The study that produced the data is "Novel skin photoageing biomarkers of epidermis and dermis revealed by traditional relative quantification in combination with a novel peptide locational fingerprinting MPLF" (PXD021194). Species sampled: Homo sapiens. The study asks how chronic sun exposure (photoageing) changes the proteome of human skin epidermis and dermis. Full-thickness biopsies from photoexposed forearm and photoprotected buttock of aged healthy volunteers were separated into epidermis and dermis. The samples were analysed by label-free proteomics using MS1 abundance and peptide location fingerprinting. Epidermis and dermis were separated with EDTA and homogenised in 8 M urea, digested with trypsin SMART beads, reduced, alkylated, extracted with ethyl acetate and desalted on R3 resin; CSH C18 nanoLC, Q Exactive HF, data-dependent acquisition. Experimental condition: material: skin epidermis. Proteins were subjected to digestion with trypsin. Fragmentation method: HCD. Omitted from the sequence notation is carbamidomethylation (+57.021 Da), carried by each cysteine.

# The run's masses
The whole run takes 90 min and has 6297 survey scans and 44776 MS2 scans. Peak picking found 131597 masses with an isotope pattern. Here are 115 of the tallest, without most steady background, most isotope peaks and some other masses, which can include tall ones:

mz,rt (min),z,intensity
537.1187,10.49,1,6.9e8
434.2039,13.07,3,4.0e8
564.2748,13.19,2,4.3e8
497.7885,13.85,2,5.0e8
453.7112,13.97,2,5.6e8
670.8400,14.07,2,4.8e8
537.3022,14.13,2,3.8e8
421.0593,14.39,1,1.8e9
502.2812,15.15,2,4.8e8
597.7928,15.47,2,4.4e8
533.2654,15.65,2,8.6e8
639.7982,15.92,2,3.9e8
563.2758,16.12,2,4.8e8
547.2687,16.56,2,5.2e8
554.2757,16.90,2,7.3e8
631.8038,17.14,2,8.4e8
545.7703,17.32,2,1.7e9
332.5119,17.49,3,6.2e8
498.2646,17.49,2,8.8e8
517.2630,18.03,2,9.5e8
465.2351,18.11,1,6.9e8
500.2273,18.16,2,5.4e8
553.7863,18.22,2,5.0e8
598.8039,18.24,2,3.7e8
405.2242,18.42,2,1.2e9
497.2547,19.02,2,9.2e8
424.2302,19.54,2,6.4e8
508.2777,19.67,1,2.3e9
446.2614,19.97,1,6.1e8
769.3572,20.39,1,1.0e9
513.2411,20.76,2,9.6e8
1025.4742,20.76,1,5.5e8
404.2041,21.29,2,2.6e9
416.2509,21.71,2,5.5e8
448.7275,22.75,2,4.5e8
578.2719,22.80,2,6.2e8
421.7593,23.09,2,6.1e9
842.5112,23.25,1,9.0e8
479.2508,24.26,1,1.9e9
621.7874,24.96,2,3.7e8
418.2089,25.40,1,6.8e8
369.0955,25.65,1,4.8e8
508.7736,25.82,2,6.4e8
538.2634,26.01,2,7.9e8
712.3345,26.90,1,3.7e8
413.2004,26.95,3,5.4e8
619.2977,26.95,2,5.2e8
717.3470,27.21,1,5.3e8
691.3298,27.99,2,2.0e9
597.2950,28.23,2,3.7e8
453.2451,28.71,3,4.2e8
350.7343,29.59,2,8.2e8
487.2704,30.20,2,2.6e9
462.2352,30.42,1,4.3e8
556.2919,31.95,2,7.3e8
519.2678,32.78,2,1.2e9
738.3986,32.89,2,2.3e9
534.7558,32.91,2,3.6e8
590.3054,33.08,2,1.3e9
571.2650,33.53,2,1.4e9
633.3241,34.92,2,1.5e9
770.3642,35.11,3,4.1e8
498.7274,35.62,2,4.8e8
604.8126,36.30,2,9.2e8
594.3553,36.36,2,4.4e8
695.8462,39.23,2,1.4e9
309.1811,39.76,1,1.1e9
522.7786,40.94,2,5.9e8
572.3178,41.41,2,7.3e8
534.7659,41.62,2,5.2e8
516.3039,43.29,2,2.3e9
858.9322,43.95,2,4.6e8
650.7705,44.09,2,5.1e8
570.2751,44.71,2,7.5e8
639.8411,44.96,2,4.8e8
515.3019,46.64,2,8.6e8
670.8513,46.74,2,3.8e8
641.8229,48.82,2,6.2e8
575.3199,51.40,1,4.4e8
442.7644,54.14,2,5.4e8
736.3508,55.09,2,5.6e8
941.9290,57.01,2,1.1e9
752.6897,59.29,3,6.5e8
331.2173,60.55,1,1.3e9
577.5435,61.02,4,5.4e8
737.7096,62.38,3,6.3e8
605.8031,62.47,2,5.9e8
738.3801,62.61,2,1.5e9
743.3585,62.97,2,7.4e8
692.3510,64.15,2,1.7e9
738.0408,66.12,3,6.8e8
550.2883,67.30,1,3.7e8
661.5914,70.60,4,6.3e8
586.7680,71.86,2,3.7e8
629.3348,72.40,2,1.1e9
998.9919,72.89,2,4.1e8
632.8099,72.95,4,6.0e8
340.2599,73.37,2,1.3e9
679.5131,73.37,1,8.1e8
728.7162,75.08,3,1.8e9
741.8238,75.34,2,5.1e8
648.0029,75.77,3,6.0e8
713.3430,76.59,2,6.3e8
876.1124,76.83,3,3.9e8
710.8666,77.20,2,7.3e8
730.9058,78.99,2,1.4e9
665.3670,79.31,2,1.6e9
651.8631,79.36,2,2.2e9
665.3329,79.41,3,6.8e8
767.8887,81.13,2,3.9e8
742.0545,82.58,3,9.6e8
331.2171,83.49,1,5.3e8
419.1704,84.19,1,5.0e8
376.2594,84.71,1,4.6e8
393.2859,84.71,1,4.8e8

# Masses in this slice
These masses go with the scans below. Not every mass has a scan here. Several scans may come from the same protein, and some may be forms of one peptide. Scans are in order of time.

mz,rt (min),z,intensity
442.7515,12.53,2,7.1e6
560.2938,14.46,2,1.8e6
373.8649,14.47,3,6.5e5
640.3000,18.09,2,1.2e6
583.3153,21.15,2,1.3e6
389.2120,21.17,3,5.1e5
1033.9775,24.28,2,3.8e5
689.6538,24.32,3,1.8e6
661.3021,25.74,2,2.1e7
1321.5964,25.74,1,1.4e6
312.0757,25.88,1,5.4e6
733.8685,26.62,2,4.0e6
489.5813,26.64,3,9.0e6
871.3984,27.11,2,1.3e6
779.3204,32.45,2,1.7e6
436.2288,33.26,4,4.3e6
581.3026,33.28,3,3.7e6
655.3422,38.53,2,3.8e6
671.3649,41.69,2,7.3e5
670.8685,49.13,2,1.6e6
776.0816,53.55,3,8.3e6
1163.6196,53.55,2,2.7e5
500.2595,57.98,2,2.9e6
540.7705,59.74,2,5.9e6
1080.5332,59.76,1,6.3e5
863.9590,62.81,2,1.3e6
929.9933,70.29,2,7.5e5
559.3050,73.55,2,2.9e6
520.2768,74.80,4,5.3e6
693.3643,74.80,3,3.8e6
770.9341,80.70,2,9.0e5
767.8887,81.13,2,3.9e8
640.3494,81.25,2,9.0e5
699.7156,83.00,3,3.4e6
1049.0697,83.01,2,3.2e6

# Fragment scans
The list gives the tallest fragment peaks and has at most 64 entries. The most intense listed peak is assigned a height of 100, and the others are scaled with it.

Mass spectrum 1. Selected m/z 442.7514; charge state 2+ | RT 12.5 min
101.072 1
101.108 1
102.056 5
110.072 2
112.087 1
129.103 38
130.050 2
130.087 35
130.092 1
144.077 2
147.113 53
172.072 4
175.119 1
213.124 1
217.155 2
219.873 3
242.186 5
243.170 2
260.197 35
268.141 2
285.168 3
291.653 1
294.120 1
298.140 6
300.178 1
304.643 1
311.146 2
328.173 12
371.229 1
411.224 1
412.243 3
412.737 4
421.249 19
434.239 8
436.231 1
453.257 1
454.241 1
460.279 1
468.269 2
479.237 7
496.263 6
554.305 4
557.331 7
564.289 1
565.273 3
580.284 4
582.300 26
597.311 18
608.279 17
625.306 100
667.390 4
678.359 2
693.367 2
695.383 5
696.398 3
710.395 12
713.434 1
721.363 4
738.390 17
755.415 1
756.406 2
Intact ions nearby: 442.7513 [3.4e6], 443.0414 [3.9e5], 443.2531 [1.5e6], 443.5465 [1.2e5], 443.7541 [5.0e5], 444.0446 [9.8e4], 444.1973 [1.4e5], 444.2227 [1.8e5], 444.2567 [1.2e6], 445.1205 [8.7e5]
Matched peaks: 101.072: imm. Q, 101.108: imm. K, 102.056: imm. E, 112.087: imm. R-NH3, 129.103: y1-H2O, 130.087: y1-NH3, 144.077: a1, 147.113: y1, 172.072: b1, 242.186: y2-H2O, 243.170: y2-NH3, 260.197: y2, 298.140: internal PAE, 300.178: a2, 304.643: b5-NH3 2+, 311.146: b2-NH3, 328.173: b2, 371.229: y3-H2O, 411.224: internal PAEI, 434.239: prec-NH3 2+, 454.241: internal RPAE, 460.279: y4, 468.269: a4, 479.237: b4-NH3, 496.263: b4, 557.331: y5, 597.311: a5, 608.279: b5-NH3, 625.306: b5, 710.395: a6, 713.434: y6, 721.363: b6-NH3, 738.390: b6
Possible identities:
1. [Carbamyl]-QRPAEIK 0.90

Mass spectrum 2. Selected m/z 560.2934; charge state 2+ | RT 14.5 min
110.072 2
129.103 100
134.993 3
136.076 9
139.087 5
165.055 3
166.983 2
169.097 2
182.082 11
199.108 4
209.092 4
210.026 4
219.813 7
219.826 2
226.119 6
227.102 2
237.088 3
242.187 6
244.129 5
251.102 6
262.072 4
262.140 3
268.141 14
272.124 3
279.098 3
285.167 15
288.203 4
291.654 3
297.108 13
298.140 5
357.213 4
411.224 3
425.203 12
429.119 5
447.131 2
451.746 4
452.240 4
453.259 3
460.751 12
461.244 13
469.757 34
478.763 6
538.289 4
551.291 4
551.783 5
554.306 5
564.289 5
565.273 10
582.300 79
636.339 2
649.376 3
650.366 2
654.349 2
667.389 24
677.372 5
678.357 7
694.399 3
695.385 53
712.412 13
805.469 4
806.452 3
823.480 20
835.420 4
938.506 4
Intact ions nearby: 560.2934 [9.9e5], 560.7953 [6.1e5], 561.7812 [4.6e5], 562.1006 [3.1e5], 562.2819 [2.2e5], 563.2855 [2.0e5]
Matched peaks: 136.076: imm. Y, 169.097: internal PA, 182.082: y1, 242.187: internal IK, 244.129: internal KD, 268.141: b2-NH3, 279.098: y2-H2O, 285.167: b2, 291.654: b5 2+, 297.108: y2, 298.140: internal PAE, 357.213: internal IKD, 411.224: internal PAEI, 425.203: y3, 453.259: b4, 460.751: b8-H2O 2+, 461.244: b8-NH3 2+, 469.757: b8 2+, 538.289: y4, 551.291: prec-H2O 2+, 551.783: prec-NH3 2+, 554.306: a5, 564.289: b5-H2O, 565.273: b5-NH3, 582.300: b5, 654.349: internal PAEIKD, 667.389: a6, 677.372: b6-H2O, 678.357: b6-NH3, 695.385: b6, 805.469: b7-H2O, 806.452: b7-NH3, 823.480: b7, 835.420: y7, 938.506: b8
Possible identities:
1. QRPAEIKDY 0.99

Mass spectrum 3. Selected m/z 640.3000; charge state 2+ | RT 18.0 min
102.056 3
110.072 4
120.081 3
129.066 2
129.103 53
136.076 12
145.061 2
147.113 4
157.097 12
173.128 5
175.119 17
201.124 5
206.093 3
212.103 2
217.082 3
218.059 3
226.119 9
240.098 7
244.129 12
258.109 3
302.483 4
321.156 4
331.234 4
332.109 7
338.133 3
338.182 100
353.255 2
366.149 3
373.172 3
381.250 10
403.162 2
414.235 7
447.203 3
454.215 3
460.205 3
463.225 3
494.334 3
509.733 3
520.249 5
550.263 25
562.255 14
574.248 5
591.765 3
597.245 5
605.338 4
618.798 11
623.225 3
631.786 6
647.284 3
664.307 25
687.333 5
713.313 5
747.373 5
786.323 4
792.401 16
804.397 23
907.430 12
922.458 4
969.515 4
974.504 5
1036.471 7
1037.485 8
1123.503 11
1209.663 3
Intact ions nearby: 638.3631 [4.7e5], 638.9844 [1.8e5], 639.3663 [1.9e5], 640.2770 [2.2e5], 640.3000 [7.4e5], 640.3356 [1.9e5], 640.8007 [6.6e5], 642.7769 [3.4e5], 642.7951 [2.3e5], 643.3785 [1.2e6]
Matched peaks: 102.056: imm. E, 129.103: a1, 136.076: imm. Y, 157.097: b1, 175.119: y1, 212.103: internal NP, 217.082: internal SE, 226.119: b2-H2O, 244.129: b2, 321.156: y2-NH3, 332.109: internal SED, 338.182: y2, 373.172: b3, 454.215: y7 2+, 460.205: internal SEDK, 509.733: y8-H2O 2+, 550.263: y4, 562.255: y9 2+, 631.786: prec-NH3 2+, 647.284: y5-NH3, 664.307: y5, 713.313: b6-NH3, 792.401: y6, 907.430: y7, 1036.471: y8, 1123.503: y9
Possible identities:
1. [Carbamyl]-ISEDKNPDYR 0.85

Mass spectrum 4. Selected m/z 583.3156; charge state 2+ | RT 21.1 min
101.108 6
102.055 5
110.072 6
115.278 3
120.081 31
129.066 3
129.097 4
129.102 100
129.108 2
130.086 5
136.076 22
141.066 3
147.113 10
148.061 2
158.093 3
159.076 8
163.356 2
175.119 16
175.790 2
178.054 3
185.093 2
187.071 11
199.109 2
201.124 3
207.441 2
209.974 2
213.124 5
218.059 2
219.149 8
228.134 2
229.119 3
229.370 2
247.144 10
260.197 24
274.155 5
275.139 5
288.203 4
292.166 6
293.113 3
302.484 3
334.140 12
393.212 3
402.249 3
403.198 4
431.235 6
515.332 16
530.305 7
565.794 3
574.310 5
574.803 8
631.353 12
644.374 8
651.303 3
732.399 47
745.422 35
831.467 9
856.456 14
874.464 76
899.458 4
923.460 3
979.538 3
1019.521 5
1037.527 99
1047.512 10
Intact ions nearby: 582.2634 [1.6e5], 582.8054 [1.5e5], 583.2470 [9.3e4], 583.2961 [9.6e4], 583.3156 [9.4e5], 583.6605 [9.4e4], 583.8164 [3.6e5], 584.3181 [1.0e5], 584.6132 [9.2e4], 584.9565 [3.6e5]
Matched peaks: 101.108: a1, 102.055: imm. E, 136.076: imm. Y, 158.093: y1-NH3, 175.119: y1, 228.134: internal LN, 274.155: b2-H2O, 275.139: b2-NH3, 288.203: y2, 292.166: b2, 293.113: internal YE, 393.212: a3, 402.249: y3, 403.198: b3-H2O, 515.332: y4, 574.310: prec-H2O 2+, 574.803: prec-NH3 2+, 644.374: y5, 651.303: b5, 745.422: y6, 856.456: y7-H2O, 874.464: y7, 1019.521: y8-H2O, 1037.527: y8
Possible identities:
1. KYETELNLR 0.99

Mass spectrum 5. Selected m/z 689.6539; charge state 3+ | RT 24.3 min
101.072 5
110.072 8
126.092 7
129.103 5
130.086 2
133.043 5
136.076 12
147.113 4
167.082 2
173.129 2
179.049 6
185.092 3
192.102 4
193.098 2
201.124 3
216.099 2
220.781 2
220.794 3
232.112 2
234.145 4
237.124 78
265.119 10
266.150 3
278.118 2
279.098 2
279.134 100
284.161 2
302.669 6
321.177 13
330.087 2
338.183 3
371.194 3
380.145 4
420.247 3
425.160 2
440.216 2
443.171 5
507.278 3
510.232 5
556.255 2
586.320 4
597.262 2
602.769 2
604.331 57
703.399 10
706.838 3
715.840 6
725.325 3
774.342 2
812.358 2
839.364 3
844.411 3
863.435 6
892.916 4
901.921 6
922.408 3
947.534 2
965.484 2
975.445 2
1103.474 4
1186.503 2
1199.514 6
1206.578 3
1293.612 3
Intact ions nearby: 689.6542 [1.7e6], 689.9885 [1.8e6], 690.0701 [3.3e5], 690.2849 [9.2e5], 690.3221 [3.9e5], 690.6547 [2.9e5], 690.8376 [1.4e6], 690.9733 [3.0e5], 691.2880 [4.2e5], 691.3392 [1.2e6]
Matched peaks: 110.072: imm. H, 129.103: y1-H2O, 130.086: y1-NH3, 133.043: imm. C(cam), 136.076: imm. Y, 147.113: y1, 167.082: internal PS-H2O, 185.092: internal PS, 216.099: internal NT, 234.145: y2, 237.124: a2, 265.119: b2, 266.150: internal VPS-H2O, 279.098: internal YD, 284.161: internal VPS, 302.669: y6 2+, 321.177: y3, 338.183: internal IHS, 371.194: internal PSVS, 380.145: b3, 420.247: y4, 507.278: y5, 586.320: y6-H2O, 602.769: b12 2+, 604.331: y6, 703.399: y7, 706.838: y14-H2O 2+, 715.840: y14 2+, 774.342: b7, 844.411: y17 2+, 863.435: y8, 892.916: y18-H2O 2+, 901.921: y18 2+, 1103.474: b11, 1206.578: y12, 1293.612: y13
Possible identities:
1. TYDSGIHSGANTCVPSVSSK 0.99

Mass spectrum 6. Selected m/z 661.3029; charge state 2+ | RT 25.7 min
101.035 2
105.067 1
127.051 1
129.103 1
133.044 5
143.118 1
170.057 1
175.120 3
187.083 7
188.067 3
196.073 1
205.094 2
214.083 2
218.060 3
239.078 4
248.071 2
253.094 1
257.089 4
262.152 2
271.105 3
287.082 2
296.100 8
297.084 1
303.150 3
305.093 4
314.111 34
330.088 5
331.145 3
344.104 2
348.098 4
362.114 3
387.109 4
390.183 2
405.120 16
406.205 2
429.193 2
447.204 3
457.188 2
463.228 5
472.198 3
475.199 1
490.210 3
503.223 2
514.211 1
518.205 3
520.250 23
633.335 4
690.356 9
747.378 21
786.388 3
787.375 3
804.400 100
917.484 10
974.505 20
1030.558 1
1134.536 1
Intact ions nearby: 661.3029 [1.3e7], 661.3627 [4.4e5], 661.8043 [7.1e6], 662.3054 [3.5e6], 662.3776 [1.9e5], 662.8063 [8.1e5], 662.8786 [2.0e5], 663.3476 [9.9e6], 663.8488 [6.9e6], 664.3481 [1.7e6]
Matched peaks: 101.035: b1, 133.044: imm. C(cam), 170.057: b2-H2O, 175.120: y1, 188.067: b2, 218.060: internal CG, 248.071: internal SC, 262.152: y2, 287.082: internal SCG-H2O, 305.093: internal SCG, 330.088: b3-H2O, 331.145: internal CGI, 348.098: b3, 387.109: b4-H2O, 405.120: b4, 406.205: y4, 463.228: y5, 490.210: a5, 503.223: y6-NH3, 518.205: b5, 520.250: y6, 633.335: y7, 690.356: y8, 747.378: y9, 786.388: y10-H2O, 787.375: y10-NH3, 804.400: y10, 917.484: y11, 974.505: y12, 1134.536: y13
Possible identities:
1. [Carbamyl]-GSCGIGGGIGGGSSR 0.85

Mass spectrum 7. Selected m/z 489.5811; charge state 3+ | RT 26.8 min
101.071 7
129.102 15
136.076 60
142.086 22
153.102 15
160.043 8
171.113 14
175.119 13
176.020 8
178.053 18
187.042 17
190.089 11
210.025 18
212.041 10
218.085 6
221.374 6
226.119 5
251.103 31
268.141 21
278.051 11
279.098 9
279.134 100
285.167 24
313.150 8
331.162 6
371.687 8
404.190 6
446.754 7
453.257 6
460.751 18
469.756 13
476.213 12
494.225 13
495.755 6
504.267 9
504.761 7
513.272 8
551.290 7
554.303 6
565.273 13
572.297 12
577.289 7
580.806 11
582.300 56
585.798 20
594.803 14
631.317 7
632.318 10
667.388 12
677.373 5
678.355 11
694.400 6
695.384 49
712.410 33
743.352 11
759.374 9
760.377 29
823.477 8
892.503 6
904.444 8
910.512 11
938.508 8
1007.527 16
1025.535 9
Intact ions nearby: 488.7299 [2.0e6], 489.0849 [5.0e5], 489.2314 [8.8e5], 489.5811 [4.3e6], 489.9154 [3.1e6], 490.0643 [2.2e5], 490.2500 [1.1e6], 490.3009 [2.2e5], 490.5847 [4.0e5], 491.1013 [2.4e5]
Against scan 2, the neutral mass is about 347.15 Da heavier. Recurring here: that scan's b2, b4, b5, b6, b7, b8 and b8 2+.
Matched peaks: 101.071: a1, 136.076: imm. Y, 251.103: internal YS, 268.141: b2-NH3, 279.098: internal DY, 279.134: y2, 285.167: b2, 453.257: b4, 460.751: b8-H2O 2+, 469.756: b8 2+, 494.225: internal KDYS, 551.290: b9 2+, 554.303: a5, 565.273: b5-NH3, 582.300: b5, 585.798: b10-H2O 2+, 594.803: b10 2+, 667.388: a6, 677.373: b6-H2O, 678.355: b6-NH3, 695.384: b6, 823.477: b7, 910.512: a8, 938.508: b8
Possible identities:
1. QRPAEIKDYSPY 0.99

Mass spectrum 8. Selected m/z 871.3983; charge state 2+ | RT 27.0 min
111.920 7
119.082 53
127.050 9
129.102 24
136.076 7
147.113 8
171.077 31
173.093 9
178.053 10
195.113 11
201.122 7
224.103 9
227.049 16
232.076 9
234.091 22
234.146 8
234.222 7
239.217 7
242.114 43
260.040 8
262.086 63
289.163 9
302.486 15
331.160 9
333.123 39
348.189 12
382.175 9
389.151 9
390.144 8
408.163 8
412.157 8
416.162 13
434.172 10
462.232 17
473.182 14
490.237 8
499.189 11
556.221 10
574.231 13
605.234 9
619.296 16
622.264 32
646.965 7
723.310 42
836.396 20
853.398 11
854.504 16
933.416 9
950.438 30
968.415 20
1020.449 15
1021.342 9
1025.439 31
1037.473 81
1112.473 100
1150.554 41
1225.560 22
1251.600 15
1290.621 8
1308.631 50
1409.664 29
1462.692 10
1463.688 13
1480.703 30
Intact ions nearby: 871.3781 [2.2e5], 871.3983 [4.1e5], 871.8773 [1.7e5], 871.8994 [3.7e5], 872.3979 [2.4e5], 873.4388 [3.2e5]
Matched peaks: 129.102: y1-H2O, 147.113: y1, 173.093: internal AT, 201.122: internal LS, 232.076: internal CA, 234.091: a2, 234.146: y2, 262.086: b2, 331.160: y3-NH3, 333.123: b3, 348.189: y3, 390.144: internal CATG, 416.162: b4-H2O, 434.172: b4, 462.232: y4, 473.182: b5-H2O, 574.231: b6-H2O, 605.234: y5-NH3, 622.264: y5, 723.310: y6, 836.396: y7, 933.416: y8-NH3, 950.438: y8, 1020.449: y9-NH3, 1037.473: y9, 1150.554: y10, 1251.600: y11, 1290.621: y12-H2O, 1308.631: y12, 1409.664: y13, 1462.692: y14-H2O, 1463.688: y14-NH3, 1480.703: y14
Possible identities:
1. TCATGTLSNLTCNNSK 0.99

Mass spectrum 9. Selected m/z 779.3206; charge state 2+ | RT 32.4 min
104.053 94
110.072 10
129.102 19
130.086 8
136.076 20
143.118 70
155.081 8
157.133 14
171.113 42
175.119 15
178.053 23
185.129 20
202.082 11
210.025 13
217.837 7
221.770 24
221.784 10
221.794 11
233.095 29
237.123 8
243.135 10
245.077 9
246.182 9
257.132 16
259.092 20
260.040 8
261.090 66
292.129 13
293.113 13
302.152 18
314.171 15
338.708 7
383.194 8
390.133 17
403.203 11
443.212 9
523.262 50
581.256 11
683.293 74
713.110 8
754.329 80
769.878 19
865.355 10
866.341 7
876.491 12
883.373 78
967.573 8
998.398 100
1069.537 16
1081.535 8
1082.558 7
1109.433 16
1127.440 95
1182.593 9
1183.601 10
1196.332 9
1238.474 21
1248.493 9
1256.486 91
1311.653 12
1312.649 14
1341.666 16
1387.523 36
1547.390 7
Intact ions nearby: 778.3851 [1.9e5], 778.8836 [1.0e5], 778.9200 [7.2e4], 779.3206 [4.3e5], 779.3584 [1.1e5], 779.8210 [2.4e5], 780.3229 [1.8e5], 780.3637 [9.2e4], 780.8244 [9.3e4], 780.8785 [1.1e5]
Matched peaks: 104.053: imm. M, 136.076: imm. Y, 143.118: a2, 171.113: b2, 233.095: internal ME-CO, 245.077: internal ED, 259.092: internal EE, 261.090: internal ME, 292.129: y2-H2O, 293.113: y2-NH3, 302.152: b3, 390.133: internal MEE, 523.262: y4, 683.293: y5, 754.329: y6, 865.355: y7-H2O, 866.341: y7-NH3, 883.373: y7, 998.398: y8, 1109.433: y9-H2O, 1127.440: y9, 1238.474: y10-H2O, 1248.493: b11, 1256.486: y10, 1387.523: y11
Possible identities:
1. GIMEEDEACGRQY 0.99

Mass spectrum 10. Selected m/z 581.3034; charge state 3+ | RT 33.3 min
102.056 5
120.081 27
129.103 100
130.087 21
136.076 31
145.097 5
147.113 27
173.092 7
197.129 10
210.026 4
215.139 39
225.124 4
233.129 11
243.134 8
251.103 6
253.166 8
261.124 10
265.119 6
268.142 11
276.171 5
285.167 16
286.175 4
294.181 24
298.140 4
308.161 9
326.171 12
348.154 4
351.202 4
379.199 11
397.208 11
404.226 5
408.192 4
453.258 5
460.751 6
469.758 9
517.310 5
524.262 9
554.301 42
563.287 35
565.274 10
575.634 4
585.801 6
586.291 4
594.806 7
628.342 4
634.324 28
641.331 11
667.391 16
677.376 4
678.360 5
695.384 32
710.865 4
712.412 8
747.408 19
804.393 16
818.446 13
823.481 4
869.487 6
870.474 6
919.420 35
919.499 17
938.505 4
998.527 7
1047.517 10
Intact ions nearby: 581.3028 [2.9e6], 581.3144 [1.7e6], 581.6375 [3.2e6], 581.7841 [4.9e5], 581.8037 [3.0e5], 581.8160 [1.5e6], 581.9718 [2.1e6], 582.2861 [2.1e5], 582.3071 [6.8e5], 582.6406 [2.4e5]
Against scan 7, this peptide measures about 275.17 Da heavier. Recurring here: that scan's b2, b4, b6, b7, b8, b8 2+ and b10 2+. Shifted by that mass: scan 7's y2 to 554.301 (y4 here).
Matched peaks: 102.056: imm. E, 120.081: imm. F, 129.103: y1-H2O, 130.087: y1-NH3, 136.076: imm. Y, 147.113: y1, 233.129: internal PY-CO, 251.103: internal YS, 261.124: internal PY, 268.142: b2-NH3, 276.171: y2-H2O, 285.167: b2, 294.181: y2, 298.140: internal PAE, 348.154: internal YSP, 408.192: internal PYF, 453.258: b4, 460.751: b8-H2O 2+, 469.758: b8 2+, 524.262: y8 2+, 554.301: y4, 565.274: b5-NH3, 585.801: b10-H2O 2+, 586.291: b10-NH3 2+, 594.806: b10 2+, 634.324: b11-H2O 2+, 641.331: y5, 667.391: a6, 677.376: b6-H2O, 678.360: b6-NH3, 695.384: b6, 804.393: y6, 823.481: b7, 919.420: y7, 938.505: b8, 1047.517: y8
Possible identities:
1. QRPAEIKDYSPYFK 0.99
Likely co-fragmented peptide: EITALAPSTMK/2 at m/z 581.31, with 243.134: b2, 379.199: y3, 563.287: y5, 747.408: y7, 818.446: y8, 919.499: y9

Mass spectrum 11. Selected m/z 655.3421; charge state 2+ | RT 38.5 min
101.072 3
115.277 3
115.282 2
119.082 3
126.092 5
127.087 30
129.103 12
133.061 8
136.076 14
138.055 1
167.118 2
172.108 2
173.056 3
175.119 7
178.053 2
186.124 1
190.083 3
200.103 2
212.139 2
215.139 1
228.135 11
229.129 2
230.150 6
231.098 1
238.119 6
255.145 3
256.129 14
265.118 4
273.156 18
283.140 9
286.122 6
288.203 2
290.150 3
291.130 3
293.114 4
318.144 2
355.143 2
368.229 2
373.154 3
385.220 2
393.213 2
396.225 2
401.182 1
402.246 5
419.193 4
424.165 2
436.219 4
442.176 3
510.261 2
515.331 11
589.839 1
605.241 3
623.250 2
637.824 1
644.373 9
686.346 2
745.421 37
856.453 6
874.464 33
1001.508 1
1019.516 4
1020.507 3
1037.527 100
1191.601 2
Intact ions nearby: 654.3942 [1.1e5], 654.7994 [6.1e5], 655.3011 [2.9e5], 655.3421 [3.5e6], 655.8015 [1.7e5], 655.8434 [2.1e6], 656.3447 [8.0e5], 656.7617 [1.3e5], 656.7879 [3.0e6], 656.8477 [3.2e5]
Relative to scan 4, this peptide measures about 144.05 Da heavier. The peaks in common include that scan's y1, y2, y3, y4, y5, y6, y7 and y8. Shifted by that mass: scan 4's b2 to 436.219 (b3 here).
Matched peaks: 136.076: imm. Y, 175.119: y1, 228.135: internal LN, 231.098: internal ET, 255.145: b2-H2O, 256.129: b2-NH3, 265.118: internal YE-CO, 273.156: b2, 288.203: y2, 293.114: internal YE, 385.220: y3-NH3, 402.246: y3, 419.193: b3-NH3, 436.219: b3, 510.261: y8-H2O 2+, 515.331: y4, 644.373: y5, 745.421: y6, 856.453: y7-H2O, 874.464: y7, 1019.516: y8-H2O, 1020.507: y8-NH3, 1037.527: y8, 1191.601: y9-NH3
Possible identities:
1. TK[Carbamyl]YETELNLR 0.85

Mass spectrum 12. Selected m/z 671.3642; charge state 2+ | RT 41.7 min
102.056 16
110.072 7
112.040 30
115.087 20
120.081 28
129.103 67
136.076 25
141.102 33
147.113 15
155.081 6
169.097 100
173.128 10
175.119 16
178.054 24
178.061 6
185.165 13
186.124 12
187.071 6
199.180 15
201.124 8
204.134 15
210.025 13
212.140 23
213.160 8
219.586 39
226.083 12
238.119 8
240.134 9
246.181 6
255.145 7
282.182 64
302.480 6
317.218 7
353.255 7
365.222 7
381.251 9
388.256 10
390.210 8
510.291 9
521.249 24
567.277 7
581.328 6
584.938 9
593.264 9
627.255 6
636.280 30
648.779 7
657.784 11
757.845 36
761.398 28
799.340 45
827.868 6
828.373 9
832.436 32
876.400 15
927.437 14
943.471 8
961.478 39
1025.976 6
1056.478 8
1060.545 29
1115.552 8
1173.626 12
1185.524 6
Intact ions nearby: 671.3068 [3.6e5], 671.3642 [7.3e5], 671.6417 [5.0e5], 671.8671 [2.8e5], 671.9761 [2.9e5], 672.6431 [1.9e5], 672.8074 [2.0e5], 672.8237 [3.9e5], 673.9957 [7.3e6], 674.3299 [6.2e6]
Matched peaks: 102.056: imm. E, 129.103: y1-H2O, 141.102: a2, 147.113: y1, 169.097: b2, 186.124: y2-H2O, 204.134: y2, 282.182: b3, 317.218: y3, 353.255: a4, 381.251: b4, 388.256: y4, 510.291: b5, 581.328: b6, 761.398: y8, 832.436: y9, 943.471: y10-H2O, 961.478: y10, 1060.545: y11, 1173.626: y12
Possible identities:
1. PAIVEAGGMQALGK 0.99

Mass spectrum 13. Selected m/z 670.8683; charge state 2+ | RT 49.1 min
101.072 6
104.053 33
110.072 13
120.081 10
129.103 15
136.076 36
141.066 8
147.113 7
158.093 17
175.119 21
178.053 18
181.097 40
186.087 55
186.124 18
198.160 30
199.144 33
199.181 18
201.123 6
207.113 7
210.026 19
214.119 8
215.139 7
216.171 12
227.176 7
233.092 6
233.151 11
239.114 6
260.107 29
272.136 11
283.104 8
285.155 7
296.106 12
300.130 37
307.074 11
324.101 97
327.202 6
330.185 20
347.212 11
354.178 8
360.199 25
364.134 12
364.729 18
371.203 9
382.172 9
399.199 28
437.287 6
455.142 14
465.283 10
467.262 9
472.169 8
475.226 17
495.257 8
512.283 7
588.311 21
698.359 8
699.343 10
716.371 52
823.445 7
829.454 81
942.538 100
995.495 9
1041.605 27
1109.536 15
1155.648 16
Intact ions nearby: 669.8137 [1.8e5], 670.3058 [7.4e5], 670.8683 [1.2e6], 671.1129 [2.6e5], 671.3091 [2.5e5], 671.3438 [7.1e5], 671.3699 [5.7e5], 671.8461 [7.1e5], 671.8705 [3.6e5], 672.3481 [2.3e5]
Matched peaks: 101.072: imm. Q, 158.093: a2, 175.119: y1, 186.087: b2, 186.124: internal NV-CO, 199.181: internal IL-CO, 214.119: internal NV, 227.176: internal IL, 272.136: a3, 283.104: b3-NH3, 285.155: internal ANV, 300.130: b3, 327.202: internal NVI, 360.199: y3, 371.203: a4, 382.172: b4-NH3, 399.199: b4, 475.226: y4, 495.257: b5-NH3, 512.283: b5, 588.311: y5, 698.359: y6-H2O, 699.343: y6-NH3, 716.371: y6, 829.454: y7, 942.538: y8, 1041.605: y9, 1155.648: y10
Possible identities:
1. NANVILQIDNAR 0.50
2. NANVLLQIDNAR 0.50
Leucine and isoleucine cannot be told apart here.

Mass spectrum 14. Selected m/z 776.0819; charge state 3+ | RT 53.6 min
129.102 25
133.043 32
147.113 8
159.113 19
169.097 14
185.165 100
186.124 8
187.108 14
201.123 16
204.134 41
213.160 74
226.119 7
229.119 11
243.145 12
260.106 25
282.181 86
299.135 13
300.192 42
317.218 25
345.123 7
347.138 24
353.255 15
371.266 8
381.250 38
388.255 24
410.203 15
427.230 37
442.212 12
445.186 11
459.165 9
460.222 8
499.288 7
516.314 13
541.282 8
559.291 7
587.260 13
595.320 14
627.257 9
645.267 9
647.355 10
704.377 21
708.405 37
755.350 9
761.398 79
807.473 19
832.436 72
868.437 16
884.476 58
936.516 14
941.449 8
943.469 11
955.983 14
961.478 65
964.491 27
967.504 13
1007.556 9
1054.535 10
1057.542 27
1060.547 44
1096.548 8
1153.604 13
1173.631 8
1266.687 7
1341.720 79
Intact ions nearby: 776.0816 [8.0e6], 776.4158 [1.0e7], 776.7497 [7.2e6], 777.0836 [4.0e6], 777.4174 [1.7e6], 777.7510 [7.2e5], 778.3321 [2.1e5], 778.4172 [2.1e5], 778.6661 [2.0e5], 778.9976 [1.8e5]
Compared with scan 12, the neutral mass is about 984.51 Da heavier. The peaks in common include that scan's y2, y3, y4, y8, y9, y10, y11 and y12. Shifted by that mass: scan 12's b2 to 1153.604 (b11 here), b3 to 1266.687 (b12 here).
Matched peaks: 129.102: y1-H2O, 133.043: imm. C(cam), 147.113: y1, 159.113: y3 2+, 169.097: internal PA, 185.165: a2, 186.124: y2-H2O, 187.108: y2-NH3, 201.123: internal LS, 204.134: y2, 213.160: b2, 229.119: internal VE, 243.145: internal NK, 260.106: internal VC, 282.181: b3-H2O, 299.135: internal PSN, 300.192: b3, 317.218: y3, 345.123: internal CPS, 347.138: internal SVC, 381.250: b4-H2O, 388.255: y4, 427.230: internal PSNK, 459.165: internal CPSN, 460.222: internal LSVC, 499.288: y5-NH3, 516.314: y5, 541.282: b5-H2O, 559.291: b5, 595.320: internal PSNKPA, 647.355: y6, 704.377: y7, 761.398: y8, 832.436: y9, 884.476: y18 2+, 943.469: y10-H2O, 955.983: y19-NH3 2+, 961.478: y10, 964.491: y19 2+, 967.504: b9-H2O, 1057.542: y21 2+, 1060.547: y11, 1153.604: b11, 1173.631: y12, 1266.687: b12, 1341.720: y14
Possible identities:
1. VLSVCPSNKPAIVEAGGMQALGK 0.99

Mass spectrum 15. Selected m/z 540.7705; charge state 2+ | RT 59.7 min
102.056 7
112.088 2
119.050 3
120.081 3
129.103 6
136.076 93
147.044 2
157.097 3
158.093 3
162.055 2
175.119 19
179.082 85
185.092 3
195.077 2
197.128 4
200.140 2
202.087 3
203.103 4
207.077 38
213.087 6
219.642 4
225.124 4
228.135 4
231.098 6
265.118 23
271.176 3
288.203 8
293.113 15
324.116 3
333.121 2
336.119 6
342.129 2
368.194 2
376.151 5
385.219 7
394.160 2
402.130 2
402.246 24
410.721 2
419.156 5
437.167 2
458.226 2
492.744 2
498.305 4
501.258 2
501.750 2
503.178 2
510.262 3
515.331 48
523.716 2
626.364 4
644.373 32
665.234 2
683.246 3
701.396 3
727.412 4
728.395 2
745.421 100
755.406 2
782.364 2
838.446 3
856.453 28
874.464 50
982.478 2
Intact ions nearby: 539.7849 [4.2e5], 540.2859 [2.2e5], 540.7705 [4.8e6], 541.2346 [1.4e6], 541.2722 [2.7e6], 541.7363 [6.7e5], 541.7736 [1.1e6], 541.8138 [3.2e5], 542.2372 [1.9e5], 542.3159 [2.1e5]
Relative to scan 11, the neutral mass is about 229.14 Da lighter. The peaks in common include that scan's y1, y2, y3, y4, y5, y6 and y7. Shifted by that mass: that scan's b3 to 207.077 (b1 here).
Matched peaks: 102.056: imm. E, 112.088: imm. R-NH3, 136.076: imm. Y, 158.093: y1-NH3, 175.119: y1, 179.082: a1, 200.140: internal LN-CO, 203.103: internal ET-CO, 207.077: b1, 213.087: internal ET-H2O, 228.135: internal LN, 231.098: internal ET, 271.176: y2-NH3, 288.203: y2, 336.119: b2, 385.219: y3-NH3, 402.246: y3, 419.156: b3-H2O, 437.167: b3, 458.226: internal TELN, 498.305: y4-NH3, 515.331: y4, 626.364: y5-H2O, 644.373: y5, 727.412: y6-H2O, 728.395: y6-NH3, 745.421: y6, 856.453: y7-H2O, 874.464: y7
Possible identities:
1. [Carbamyl]-YETELNLR 0.90

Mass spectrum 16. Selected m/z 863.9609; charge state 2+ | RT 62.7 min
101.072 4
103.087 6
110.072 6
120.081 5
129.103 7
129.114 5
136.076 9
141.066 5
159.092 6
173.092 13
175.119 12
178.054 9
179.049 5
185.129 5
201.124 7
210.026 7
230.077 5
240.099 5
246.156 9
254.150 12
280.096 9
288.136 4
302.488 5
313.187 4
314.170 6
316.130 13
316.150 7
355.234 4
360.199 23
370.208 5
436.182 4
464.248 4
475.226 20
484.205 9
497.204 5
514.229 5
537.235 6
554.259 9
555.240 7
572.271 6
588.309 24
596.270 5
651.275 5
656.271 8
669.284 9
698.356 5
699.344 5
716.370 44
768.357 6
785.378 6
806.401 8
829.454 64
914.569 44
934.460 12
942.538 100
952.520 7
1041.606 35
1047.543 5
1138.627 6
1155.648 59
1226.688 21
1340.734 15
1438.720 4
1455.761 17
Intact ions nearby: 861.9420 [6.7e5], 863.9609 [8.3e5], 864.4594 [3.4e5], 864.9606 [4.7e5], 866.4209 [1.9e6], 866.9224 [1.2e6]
Matched peaks: 101.072: imm. Q, 129.114: imm. R, 173.092: b2, 175.119: y1, 201.124: internal TV, 230.077: internal DN, 246.156: y2, 254.150: b3-H2O, 316.150: internal TVD, 355.234: internal LLQ, 360.199: y3, 475.226: y4, 484.205: b5-NH3, 554.259: b6-H2O, 555.240: b6-NH3, 572.271: b6, 588.309: y5, 669.284: b7-NH3, 698.356: y6-H2O, 699.344: y6-NH3, 716.370: y6, 768.357: b8-NH3, 785.378: b8, 829.454: y7, 942.538: y8, 1041.606: y9, 1138.627: y10-NH3, 1155.648: y10, 1226.688: y11, 1340.734: y12, 1438.720: y13-NH3, 1455.761: y13
Possible identities:
1. ATVDNANVLLQIDNAR 0.99

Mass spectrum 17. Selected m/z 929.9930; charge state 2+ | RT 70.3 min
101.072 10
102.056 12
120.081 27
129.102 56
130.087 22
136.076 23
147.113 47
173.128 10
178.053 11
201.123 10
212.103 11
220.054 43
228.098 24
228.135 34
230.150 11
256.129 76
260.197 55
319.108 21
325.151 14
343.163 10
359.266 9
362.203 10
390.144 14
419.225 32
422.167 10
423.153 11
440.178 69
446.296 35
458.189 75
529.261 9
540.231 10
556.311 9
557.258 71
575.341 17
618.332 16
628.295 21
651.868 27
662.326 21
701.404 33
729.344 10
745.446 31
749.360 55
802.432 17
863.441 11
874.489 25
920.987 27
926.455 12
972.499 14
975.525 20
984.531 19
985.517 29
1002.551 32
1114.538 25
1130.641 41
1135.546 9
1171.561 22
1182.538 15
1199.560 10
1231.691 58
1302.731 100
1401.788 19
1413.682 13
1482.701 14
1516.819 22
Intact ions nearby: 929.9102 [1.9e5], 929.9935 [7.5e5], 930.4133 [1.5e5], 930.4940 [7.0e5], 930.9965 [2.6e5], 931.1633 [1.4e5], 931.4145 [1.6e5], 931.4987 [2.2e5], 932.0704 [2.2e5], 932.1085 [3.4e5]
Matched peaks: 101.072: imm. Q, 102.056: imm. E, 129.102: y1-H2O, 130.087: y1-NH3, 147.113: y1, 173.128: internal LS-CO, 201.123: internal LS, 228.135: a2, 230.150: internal TK, 256.129: b2, 260.197: y2, 325.151: b3-H2O, 343.163: b3, 359.266: y3, 440.178: b4-H2O, 446.296: y4, 458.189: b4, 529.261: a5, 540.231: b5-NH3, 557.258: b5, 575.341: y5, 628.295: b6, 651.868: y12 2+, 701.404: y13 2+, 729.344: b7, 745.446: y7, 802.432: y15 2+, 874.489: y8, 920.987: prec-H2O 2+, 984.531: y9-H2O, 985.517: y9-NH3, 1002.551: y9, 1114.538: b10, 1130.641: y10, 1171.561: b11, 1231.691: y11, 1302.731: y12, 1401.788: y13, 1413.682: b13, 1482.701: b14-H2O, 1516.819: y14
Possible identities:
1. [Formyl]-NLSDVATKQEGLESVLK 0.85

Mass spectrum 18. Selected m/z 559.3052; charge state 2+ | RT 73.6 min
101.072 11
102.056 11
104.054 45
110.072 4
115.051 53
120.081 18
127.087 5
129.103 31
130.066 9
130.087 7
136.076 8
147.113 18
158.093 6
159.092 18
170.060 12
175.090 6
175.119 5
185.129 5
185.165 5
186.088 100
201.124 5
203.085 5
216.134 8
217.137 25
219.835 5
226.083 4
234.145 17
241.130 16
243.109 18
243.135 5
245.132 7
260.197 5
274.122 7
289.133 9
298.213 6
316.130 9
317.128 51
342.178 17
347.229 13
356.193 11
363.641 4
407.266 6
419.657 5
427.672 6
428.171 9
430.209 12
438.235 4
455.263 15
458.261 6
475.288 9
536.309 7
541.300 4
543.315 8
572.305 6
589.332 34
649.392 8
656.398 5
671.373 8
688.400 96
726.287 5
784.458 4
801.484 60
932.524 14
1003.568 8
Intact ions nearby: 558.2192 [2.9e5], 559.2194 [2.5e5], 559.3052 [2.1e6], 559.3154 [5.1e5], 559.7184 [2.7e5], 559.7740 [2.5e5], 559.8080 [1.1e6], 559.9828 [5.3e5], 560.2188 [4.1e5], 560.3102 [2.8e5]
Matched peaks: 101.072: imm. Q, 104.054: imm. M, 115.051: b1, 129.103: y1-H2O, 130.087: y1-NH3, 147.113: y1, 158.093: a2, 175.090: internal AM-CO, 186.088: b2, 201.124: internal LS, 203.085: internal AM, 216.134: y2-H2O, 217.137: internal MI-CO, 234.145: y2, 243.109: internal NQ, 245.132: internal MI, 289.133: a3, 317.128: b3, 342.178: internal VNQ, 347.229: y3, 356.193: internal NQL, 430.209: b4, 455.263: internal IVNQ, 458.261: y4-NH3, 475.288: y4, 572.305: y5-NH3, 589.332: y5, 671.373: y6-NH3, 688.400: y6, 784.458: y7-NH3, 801.484: y7, 932.524: y8, 1003.568: y9
Possible identities:
1. [Carbamyl]-AAMIVNQLSK 0.90

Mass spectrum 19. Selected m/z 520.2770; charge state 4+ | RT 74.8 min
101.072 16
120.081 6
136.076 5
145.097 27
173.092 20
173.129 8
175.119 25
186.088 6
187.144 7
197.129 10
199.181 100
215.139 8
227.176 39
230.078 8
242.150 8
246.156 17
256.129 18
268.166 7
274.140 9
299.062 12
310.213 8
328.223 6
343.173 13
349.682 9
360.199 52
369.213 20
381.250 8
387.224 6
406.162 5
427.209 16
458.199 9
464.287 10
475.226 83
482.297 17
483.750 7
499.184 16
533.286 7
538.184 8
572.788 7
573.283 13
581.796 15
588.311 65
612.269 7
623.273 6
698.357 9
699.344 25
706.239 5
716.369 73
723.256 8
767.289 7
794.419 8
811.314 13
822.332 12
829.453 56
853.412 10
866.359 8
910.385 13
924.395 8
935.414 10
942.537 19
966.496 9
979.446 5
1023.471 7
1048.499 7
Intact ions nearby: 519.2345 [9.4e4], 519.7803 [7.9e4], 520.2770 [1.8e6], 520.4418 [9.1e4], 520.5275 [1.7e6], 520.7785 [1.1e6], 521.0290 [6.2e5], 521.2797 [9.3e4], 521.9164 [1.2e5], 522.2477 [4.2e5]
Relative to scan 16, the neutral mass is about 351.17 Da heavier. Recurring here: that scan's y1, y2 and y3.
Matched peaks: 101.072: imm. Q, 175.119: y1, 199.181: a2, 227.176: b2, 246.156: y2, 256.129: internal TAT-H2O, 274.140: internal TAT, 310.213: b3-H2O, 328.223: b3, 343.173: y3-NH3, 360.199: y3, 381.250: b4-H2O, 387.224: internal LTAT, 427.209: y7 2+, 482.297: b5-H2O, 483.750: y8 2+, 499.184: y4, 533.286: y9 2+, 581.796: y10-NH3 2+, 612.269: y5, 853.412: y7, 966.496: y8
Possible identities:
1. ILTATVDNANVLLQIDNAR with an aluminium ion in place of three protons (+23.958 Da); the site is not settled 0.90

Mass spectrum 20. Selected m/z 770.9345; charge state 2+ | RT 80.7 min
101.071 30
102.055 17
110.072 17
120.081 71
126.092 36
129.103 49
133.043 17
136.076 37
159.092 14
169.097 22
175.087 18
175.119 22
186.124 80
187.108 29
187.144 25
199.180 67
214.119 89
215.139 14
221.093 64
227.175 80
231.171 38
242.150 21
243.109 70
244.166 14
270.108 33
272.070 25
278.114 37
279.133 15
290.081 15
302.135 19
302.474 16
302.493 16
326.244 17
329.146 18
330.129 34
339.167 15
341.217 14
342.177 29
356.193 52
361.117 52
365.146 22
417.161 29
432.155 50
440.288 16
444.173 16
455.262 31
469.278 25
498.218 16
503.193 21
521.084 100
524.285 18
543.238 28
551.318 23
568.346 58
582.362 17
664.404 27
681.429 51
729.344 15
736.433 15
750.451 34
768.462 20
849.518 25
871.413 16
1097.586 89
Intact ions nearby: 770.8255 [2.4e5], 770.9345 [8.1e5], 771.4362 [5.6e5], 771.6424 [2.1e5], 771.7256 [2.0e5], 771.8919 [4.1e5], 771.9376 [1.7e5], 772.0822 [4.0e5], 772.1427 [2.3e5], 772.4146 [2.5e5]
Matched peaks: 101.071: imm. Q, 199.180: a2, 227.175: b2, 231.171: y2, 302.135: internal SVD, 326.244: b3, 329.146: internal DVN, 330.129: internal VDD, 342.177: internal VNQ, 356.193: internal NQL, 417.161: internal SVDD, 440.288: b4, 444.173: internal DDVN, 455.262: internal LVNQ, 551.318: b5-NH3, 568.346: b5, 664.404: b6-NH3, 681.429: b6, 750.451: b7-H2O, 768.462: b7, 849.518: b8-H2O, 1097.586: b10
Possible identities:
1. ILVNQLSVDDVNVL 0.99

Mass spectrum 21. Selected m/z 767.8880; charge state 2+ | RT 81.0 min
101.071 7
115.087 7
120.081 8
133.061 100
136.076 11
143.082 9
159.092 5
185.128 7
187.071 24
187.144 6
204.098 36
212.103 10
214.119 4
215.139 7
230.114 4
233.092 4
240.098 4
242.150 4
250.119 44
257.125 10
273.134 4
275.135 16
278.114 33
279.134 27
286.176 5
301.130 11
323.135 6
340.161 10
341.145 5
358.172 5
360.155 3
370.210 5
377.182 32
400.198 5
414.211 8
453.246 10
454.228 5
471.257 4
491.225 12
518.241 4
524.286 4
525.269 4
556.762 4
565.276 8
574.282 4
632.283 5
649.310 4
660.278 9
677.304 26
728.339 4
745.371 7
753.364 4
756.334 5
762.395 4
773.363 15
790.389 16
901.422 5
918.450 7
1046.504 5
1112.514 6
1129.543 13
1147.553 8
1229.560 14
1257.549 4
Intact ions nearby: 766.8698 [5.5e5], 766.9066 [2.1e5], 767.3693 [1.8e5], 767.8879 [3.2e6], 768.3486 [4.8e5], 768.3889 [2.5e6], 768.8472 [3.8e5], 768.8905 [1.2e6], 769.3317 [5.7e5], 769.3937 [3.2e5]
Matched peaks: none made
Possible identities: not identified

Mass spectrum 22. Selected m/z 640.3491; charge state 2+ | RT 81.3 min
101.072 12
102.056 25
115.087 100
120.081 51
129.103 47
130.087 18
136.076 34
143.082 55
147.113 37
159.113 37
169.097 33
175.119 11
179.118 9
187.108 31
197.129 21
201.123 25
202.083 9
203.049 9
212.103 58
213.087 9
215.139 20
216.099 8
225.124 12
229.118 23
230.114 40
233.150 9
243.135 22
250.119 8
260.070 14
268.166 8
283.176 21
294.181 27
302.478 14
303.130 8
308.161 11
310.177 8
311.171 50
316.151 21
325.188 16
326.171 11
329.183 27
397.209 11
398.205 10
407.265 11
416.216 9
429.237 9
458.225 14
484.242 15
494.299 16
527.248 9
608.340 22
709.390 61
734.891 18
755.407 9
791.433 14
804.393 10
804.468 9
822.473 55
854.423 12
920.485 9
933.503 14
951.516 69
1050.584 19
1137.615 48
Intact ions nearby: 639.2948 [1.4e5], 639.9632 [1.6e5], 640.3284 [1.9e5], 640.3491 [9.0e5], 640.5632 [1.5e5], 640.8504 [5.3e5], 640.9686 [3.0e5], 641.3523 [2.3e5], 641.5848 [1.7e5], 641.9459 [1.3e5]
Matched peaks: 102.056: imm. E, 115.087: a1, 120.081: imm. F, 129.103: y1-H2O, 130.087: y1-NH3, 143.082: b1, 147.113: y1, 159.113: internal SV-CO, 169.097: internal SV-H2O, 187.108: internal SV, 197.129: internal LT-H2O, 201.123: internal SL, 202.083: internal NS, 212.103: b2-H2O, 215.139: internal LT, 216.099: internal TN, 225.124: internal EL-H2O, 229.118: internal VE, 230.114: b2, 243.135: internal EL, 294.181: y2, 303.130: internal TNS, 311.171: b3-H2O, 316.151: internal SVE, 329.183: b3, 407.265: y3, 416.216: internal LTNS, 429.237: internal SVEL, 458.225: b4, 494.299: y4, 608.340: y5, 709.390: y6, 804.468: y7-H2O, 822.473: y7, 933.503: y8-H2O, 951.516: y8, 1050.584: y9, 1137.615: y10
Possible identities:
1. [Carbamyl]-VSVELTNSLFK 0.90

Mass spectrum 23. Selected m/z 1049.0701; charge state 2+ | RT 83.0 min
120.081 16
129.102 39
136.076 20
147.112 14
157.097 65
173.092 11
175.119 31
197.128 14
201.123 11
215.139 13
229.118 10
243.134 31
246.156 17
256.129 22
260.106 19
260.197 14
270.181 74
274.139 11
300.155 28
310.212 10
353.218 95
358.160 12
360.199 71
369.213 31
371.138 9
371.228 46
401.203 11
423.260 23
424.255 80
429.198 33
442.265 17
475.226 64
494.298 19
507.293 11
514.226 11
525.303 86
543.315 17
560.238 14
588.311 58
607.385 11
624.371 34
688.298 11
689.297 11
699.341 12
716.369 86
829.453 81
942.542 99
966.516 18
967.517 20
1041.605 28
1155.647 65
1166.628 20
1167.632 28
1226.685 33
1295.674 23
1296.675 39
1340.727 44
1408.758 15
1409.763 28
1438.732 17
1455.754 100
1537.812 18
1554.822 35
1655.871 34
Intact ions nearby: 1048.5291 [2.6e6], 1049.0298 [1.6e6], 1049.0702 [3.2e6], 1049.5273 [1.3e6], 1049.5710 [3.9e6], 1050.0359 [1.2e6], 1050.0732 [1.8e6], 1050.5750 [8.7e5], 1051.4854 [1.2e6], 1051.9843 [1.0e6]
Relative to scan 19, this peptide measures about 19.05 Da heavier. Recurring here: scan 19's y1, y2 and y3.
Matched peaks: 129.102: a1, 157.097: b1, 173.092: internal TA, 175.119: y1, 197.128: internal LT-H2O, 201.123: internal TV, 215.139: internal LT, 229.118: internal ID, 246.156: y2, 256.129: internal TAT-H2O, 270.181: b2, 274.139: internal TAT, 353.218: b3-H2O, 360.199: y3, 371.228: b3, 424.255: b4-H2O, 442.265: b4, 475.226: y4, 525.303: b5-H2O, 543.315: b5, 588.311: y5, 624.371: b6-H2O, 699.341: y6-NH3, 716.369: y6, 829.453: y7, 942.542: y8, 1041.605: y9, 1155.647: y10, 1226.685: y11, 1340.727: y12, 1438.732: y13-NH3, 1455.754: y13, 1554.822: y14, 1655.871: y15
Possible identities:
1. [Carbamyl]-ILTATVDNANVLLQIDNAR 0.90

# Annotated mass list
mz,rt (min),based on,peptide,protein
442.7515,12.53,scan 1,[Carbamyl]-QRPAEIK,KRT14 (or a close relative)
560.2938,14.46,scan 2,QRPAEIKDY,KRT14 (or a close relative)
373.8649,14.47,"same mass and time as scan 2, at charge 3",QRPAEIKDY,KRT14 (or a close relative)
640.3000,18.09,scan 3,[Carbamyl]-ISEDKNPDYR,JUP
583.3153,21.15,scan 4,KYETELNLR,KRT14 (or a close relative)
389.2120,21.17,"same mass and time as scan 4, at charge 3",KYETELNLR,KRT14 (or a close relative)
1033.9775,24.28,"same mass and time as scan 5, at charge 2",TYDSGIHSGANTCVPSVSSK,JUP
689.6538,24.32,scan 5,TYDSGIHSGANTCVPSVSSK,JUP
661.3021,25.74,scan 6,[Carbamyl]-GSCGIGGGIGGGSSR,KRT14 (or a close relative)
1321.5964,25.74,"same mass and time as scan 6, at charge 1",[Carbamyl]-GSCGIGGGIGGGSSR,KRT14 (or a close relative)
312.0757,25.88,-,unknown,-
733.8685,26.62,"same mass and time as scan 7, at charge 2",QRPAEIKDYSPY,KRT14 (or a close relative)
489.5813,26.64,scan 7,QRPAEIKDYSPY,KRT14 (or a close relative)
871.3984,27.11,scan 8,TCATGTLSNLTCNNSK,JUP
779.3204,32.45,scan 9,GIMEEDEACGRQY,JUP
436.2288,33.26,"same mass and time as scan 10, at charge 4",QRPAEIKDYSPYFK,KRT14 (or a close relative)
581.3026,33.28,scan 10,QRPAEIKDYSPYFK,KRT14 (or a close relative)
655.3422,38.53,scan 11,TK[Carbamyl]YETELNLR,KRT14 (or a close relative)
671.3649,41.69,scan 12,PAIVEAGGMQALGK,JUP
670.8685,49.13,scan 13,NANVILQIDNAR (I or L uncertain),KRT14 (or a close relative)
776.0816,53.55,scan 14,VLSVCPSNKPAIVEAGGMQALGK,JUP
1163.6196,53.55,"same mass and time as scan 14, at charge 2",VLSVCPSNKPAIVEAGGMQALGK,JUP
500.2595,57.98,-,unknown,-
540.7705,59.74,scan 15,[Carbamyl]-YETELNLR,KRT14 (or a close relative)
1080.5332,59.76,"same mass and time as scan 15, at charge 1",[Carbamyl]-YETELNLR,KRT14 (or a close relative)
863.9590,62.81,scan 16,ATVDNANVLLQIDNAR,KRT14 (or a close relative)
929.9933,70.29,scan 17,[Formyl]-NLSDVATKQEGLESVLK,JUP
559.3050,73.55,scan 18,[Carbamyl]-AAMIVNQLSK,JUP
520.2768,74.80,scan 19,ILTATVDNANVLLQIDNAR + an aluminium ion in place of three protons (+23.958 Da) (site open),KRT14 (or a close relative)
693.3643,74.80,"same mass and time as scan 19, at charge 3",ILTATVDNANVLLQIDNAR with an aluminium ion in place of three protons (+23.958 Da) (unlocalised),KRT14 (or a close relative)
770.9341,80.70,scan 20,ILVNQLSVDDVNVL,JUP
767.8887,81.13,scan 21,unknown,-
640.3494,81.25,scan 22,[Carbamyl]-VSVELTNSLFK,JUP
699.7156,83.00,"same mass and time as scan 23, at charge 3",[Carbamyl]-ILTATVDNANVLLQIDNAR,KRT14 (or a close relative)
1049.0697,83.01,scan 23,[Carbamyl]-ILTATVDNANVLLQIDNAR,KRT14 (or a close relative)

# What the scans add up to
- Scans 1, 2, 4, 6, 7, 10, 11, 13, 15, 16, 19 and 23: 11 peptides of Keratin, type I cytoskeletal 14 (KRT14, P02533). These scans cover residues 16-30, 154-167, 176-194 and 202-211 of its 472 residues. 2 of the peptides could also come from a close relative.
- Scans 3, 5, 8, 9, 12, 14, 17, 18, 20 and 22: 10 peptides of Junction plakoglobin (JUP, P14923). These scans cover residues 21-53, 162-171, 337-359, 378-424, 652-661 and 664-674 of its 745 residues.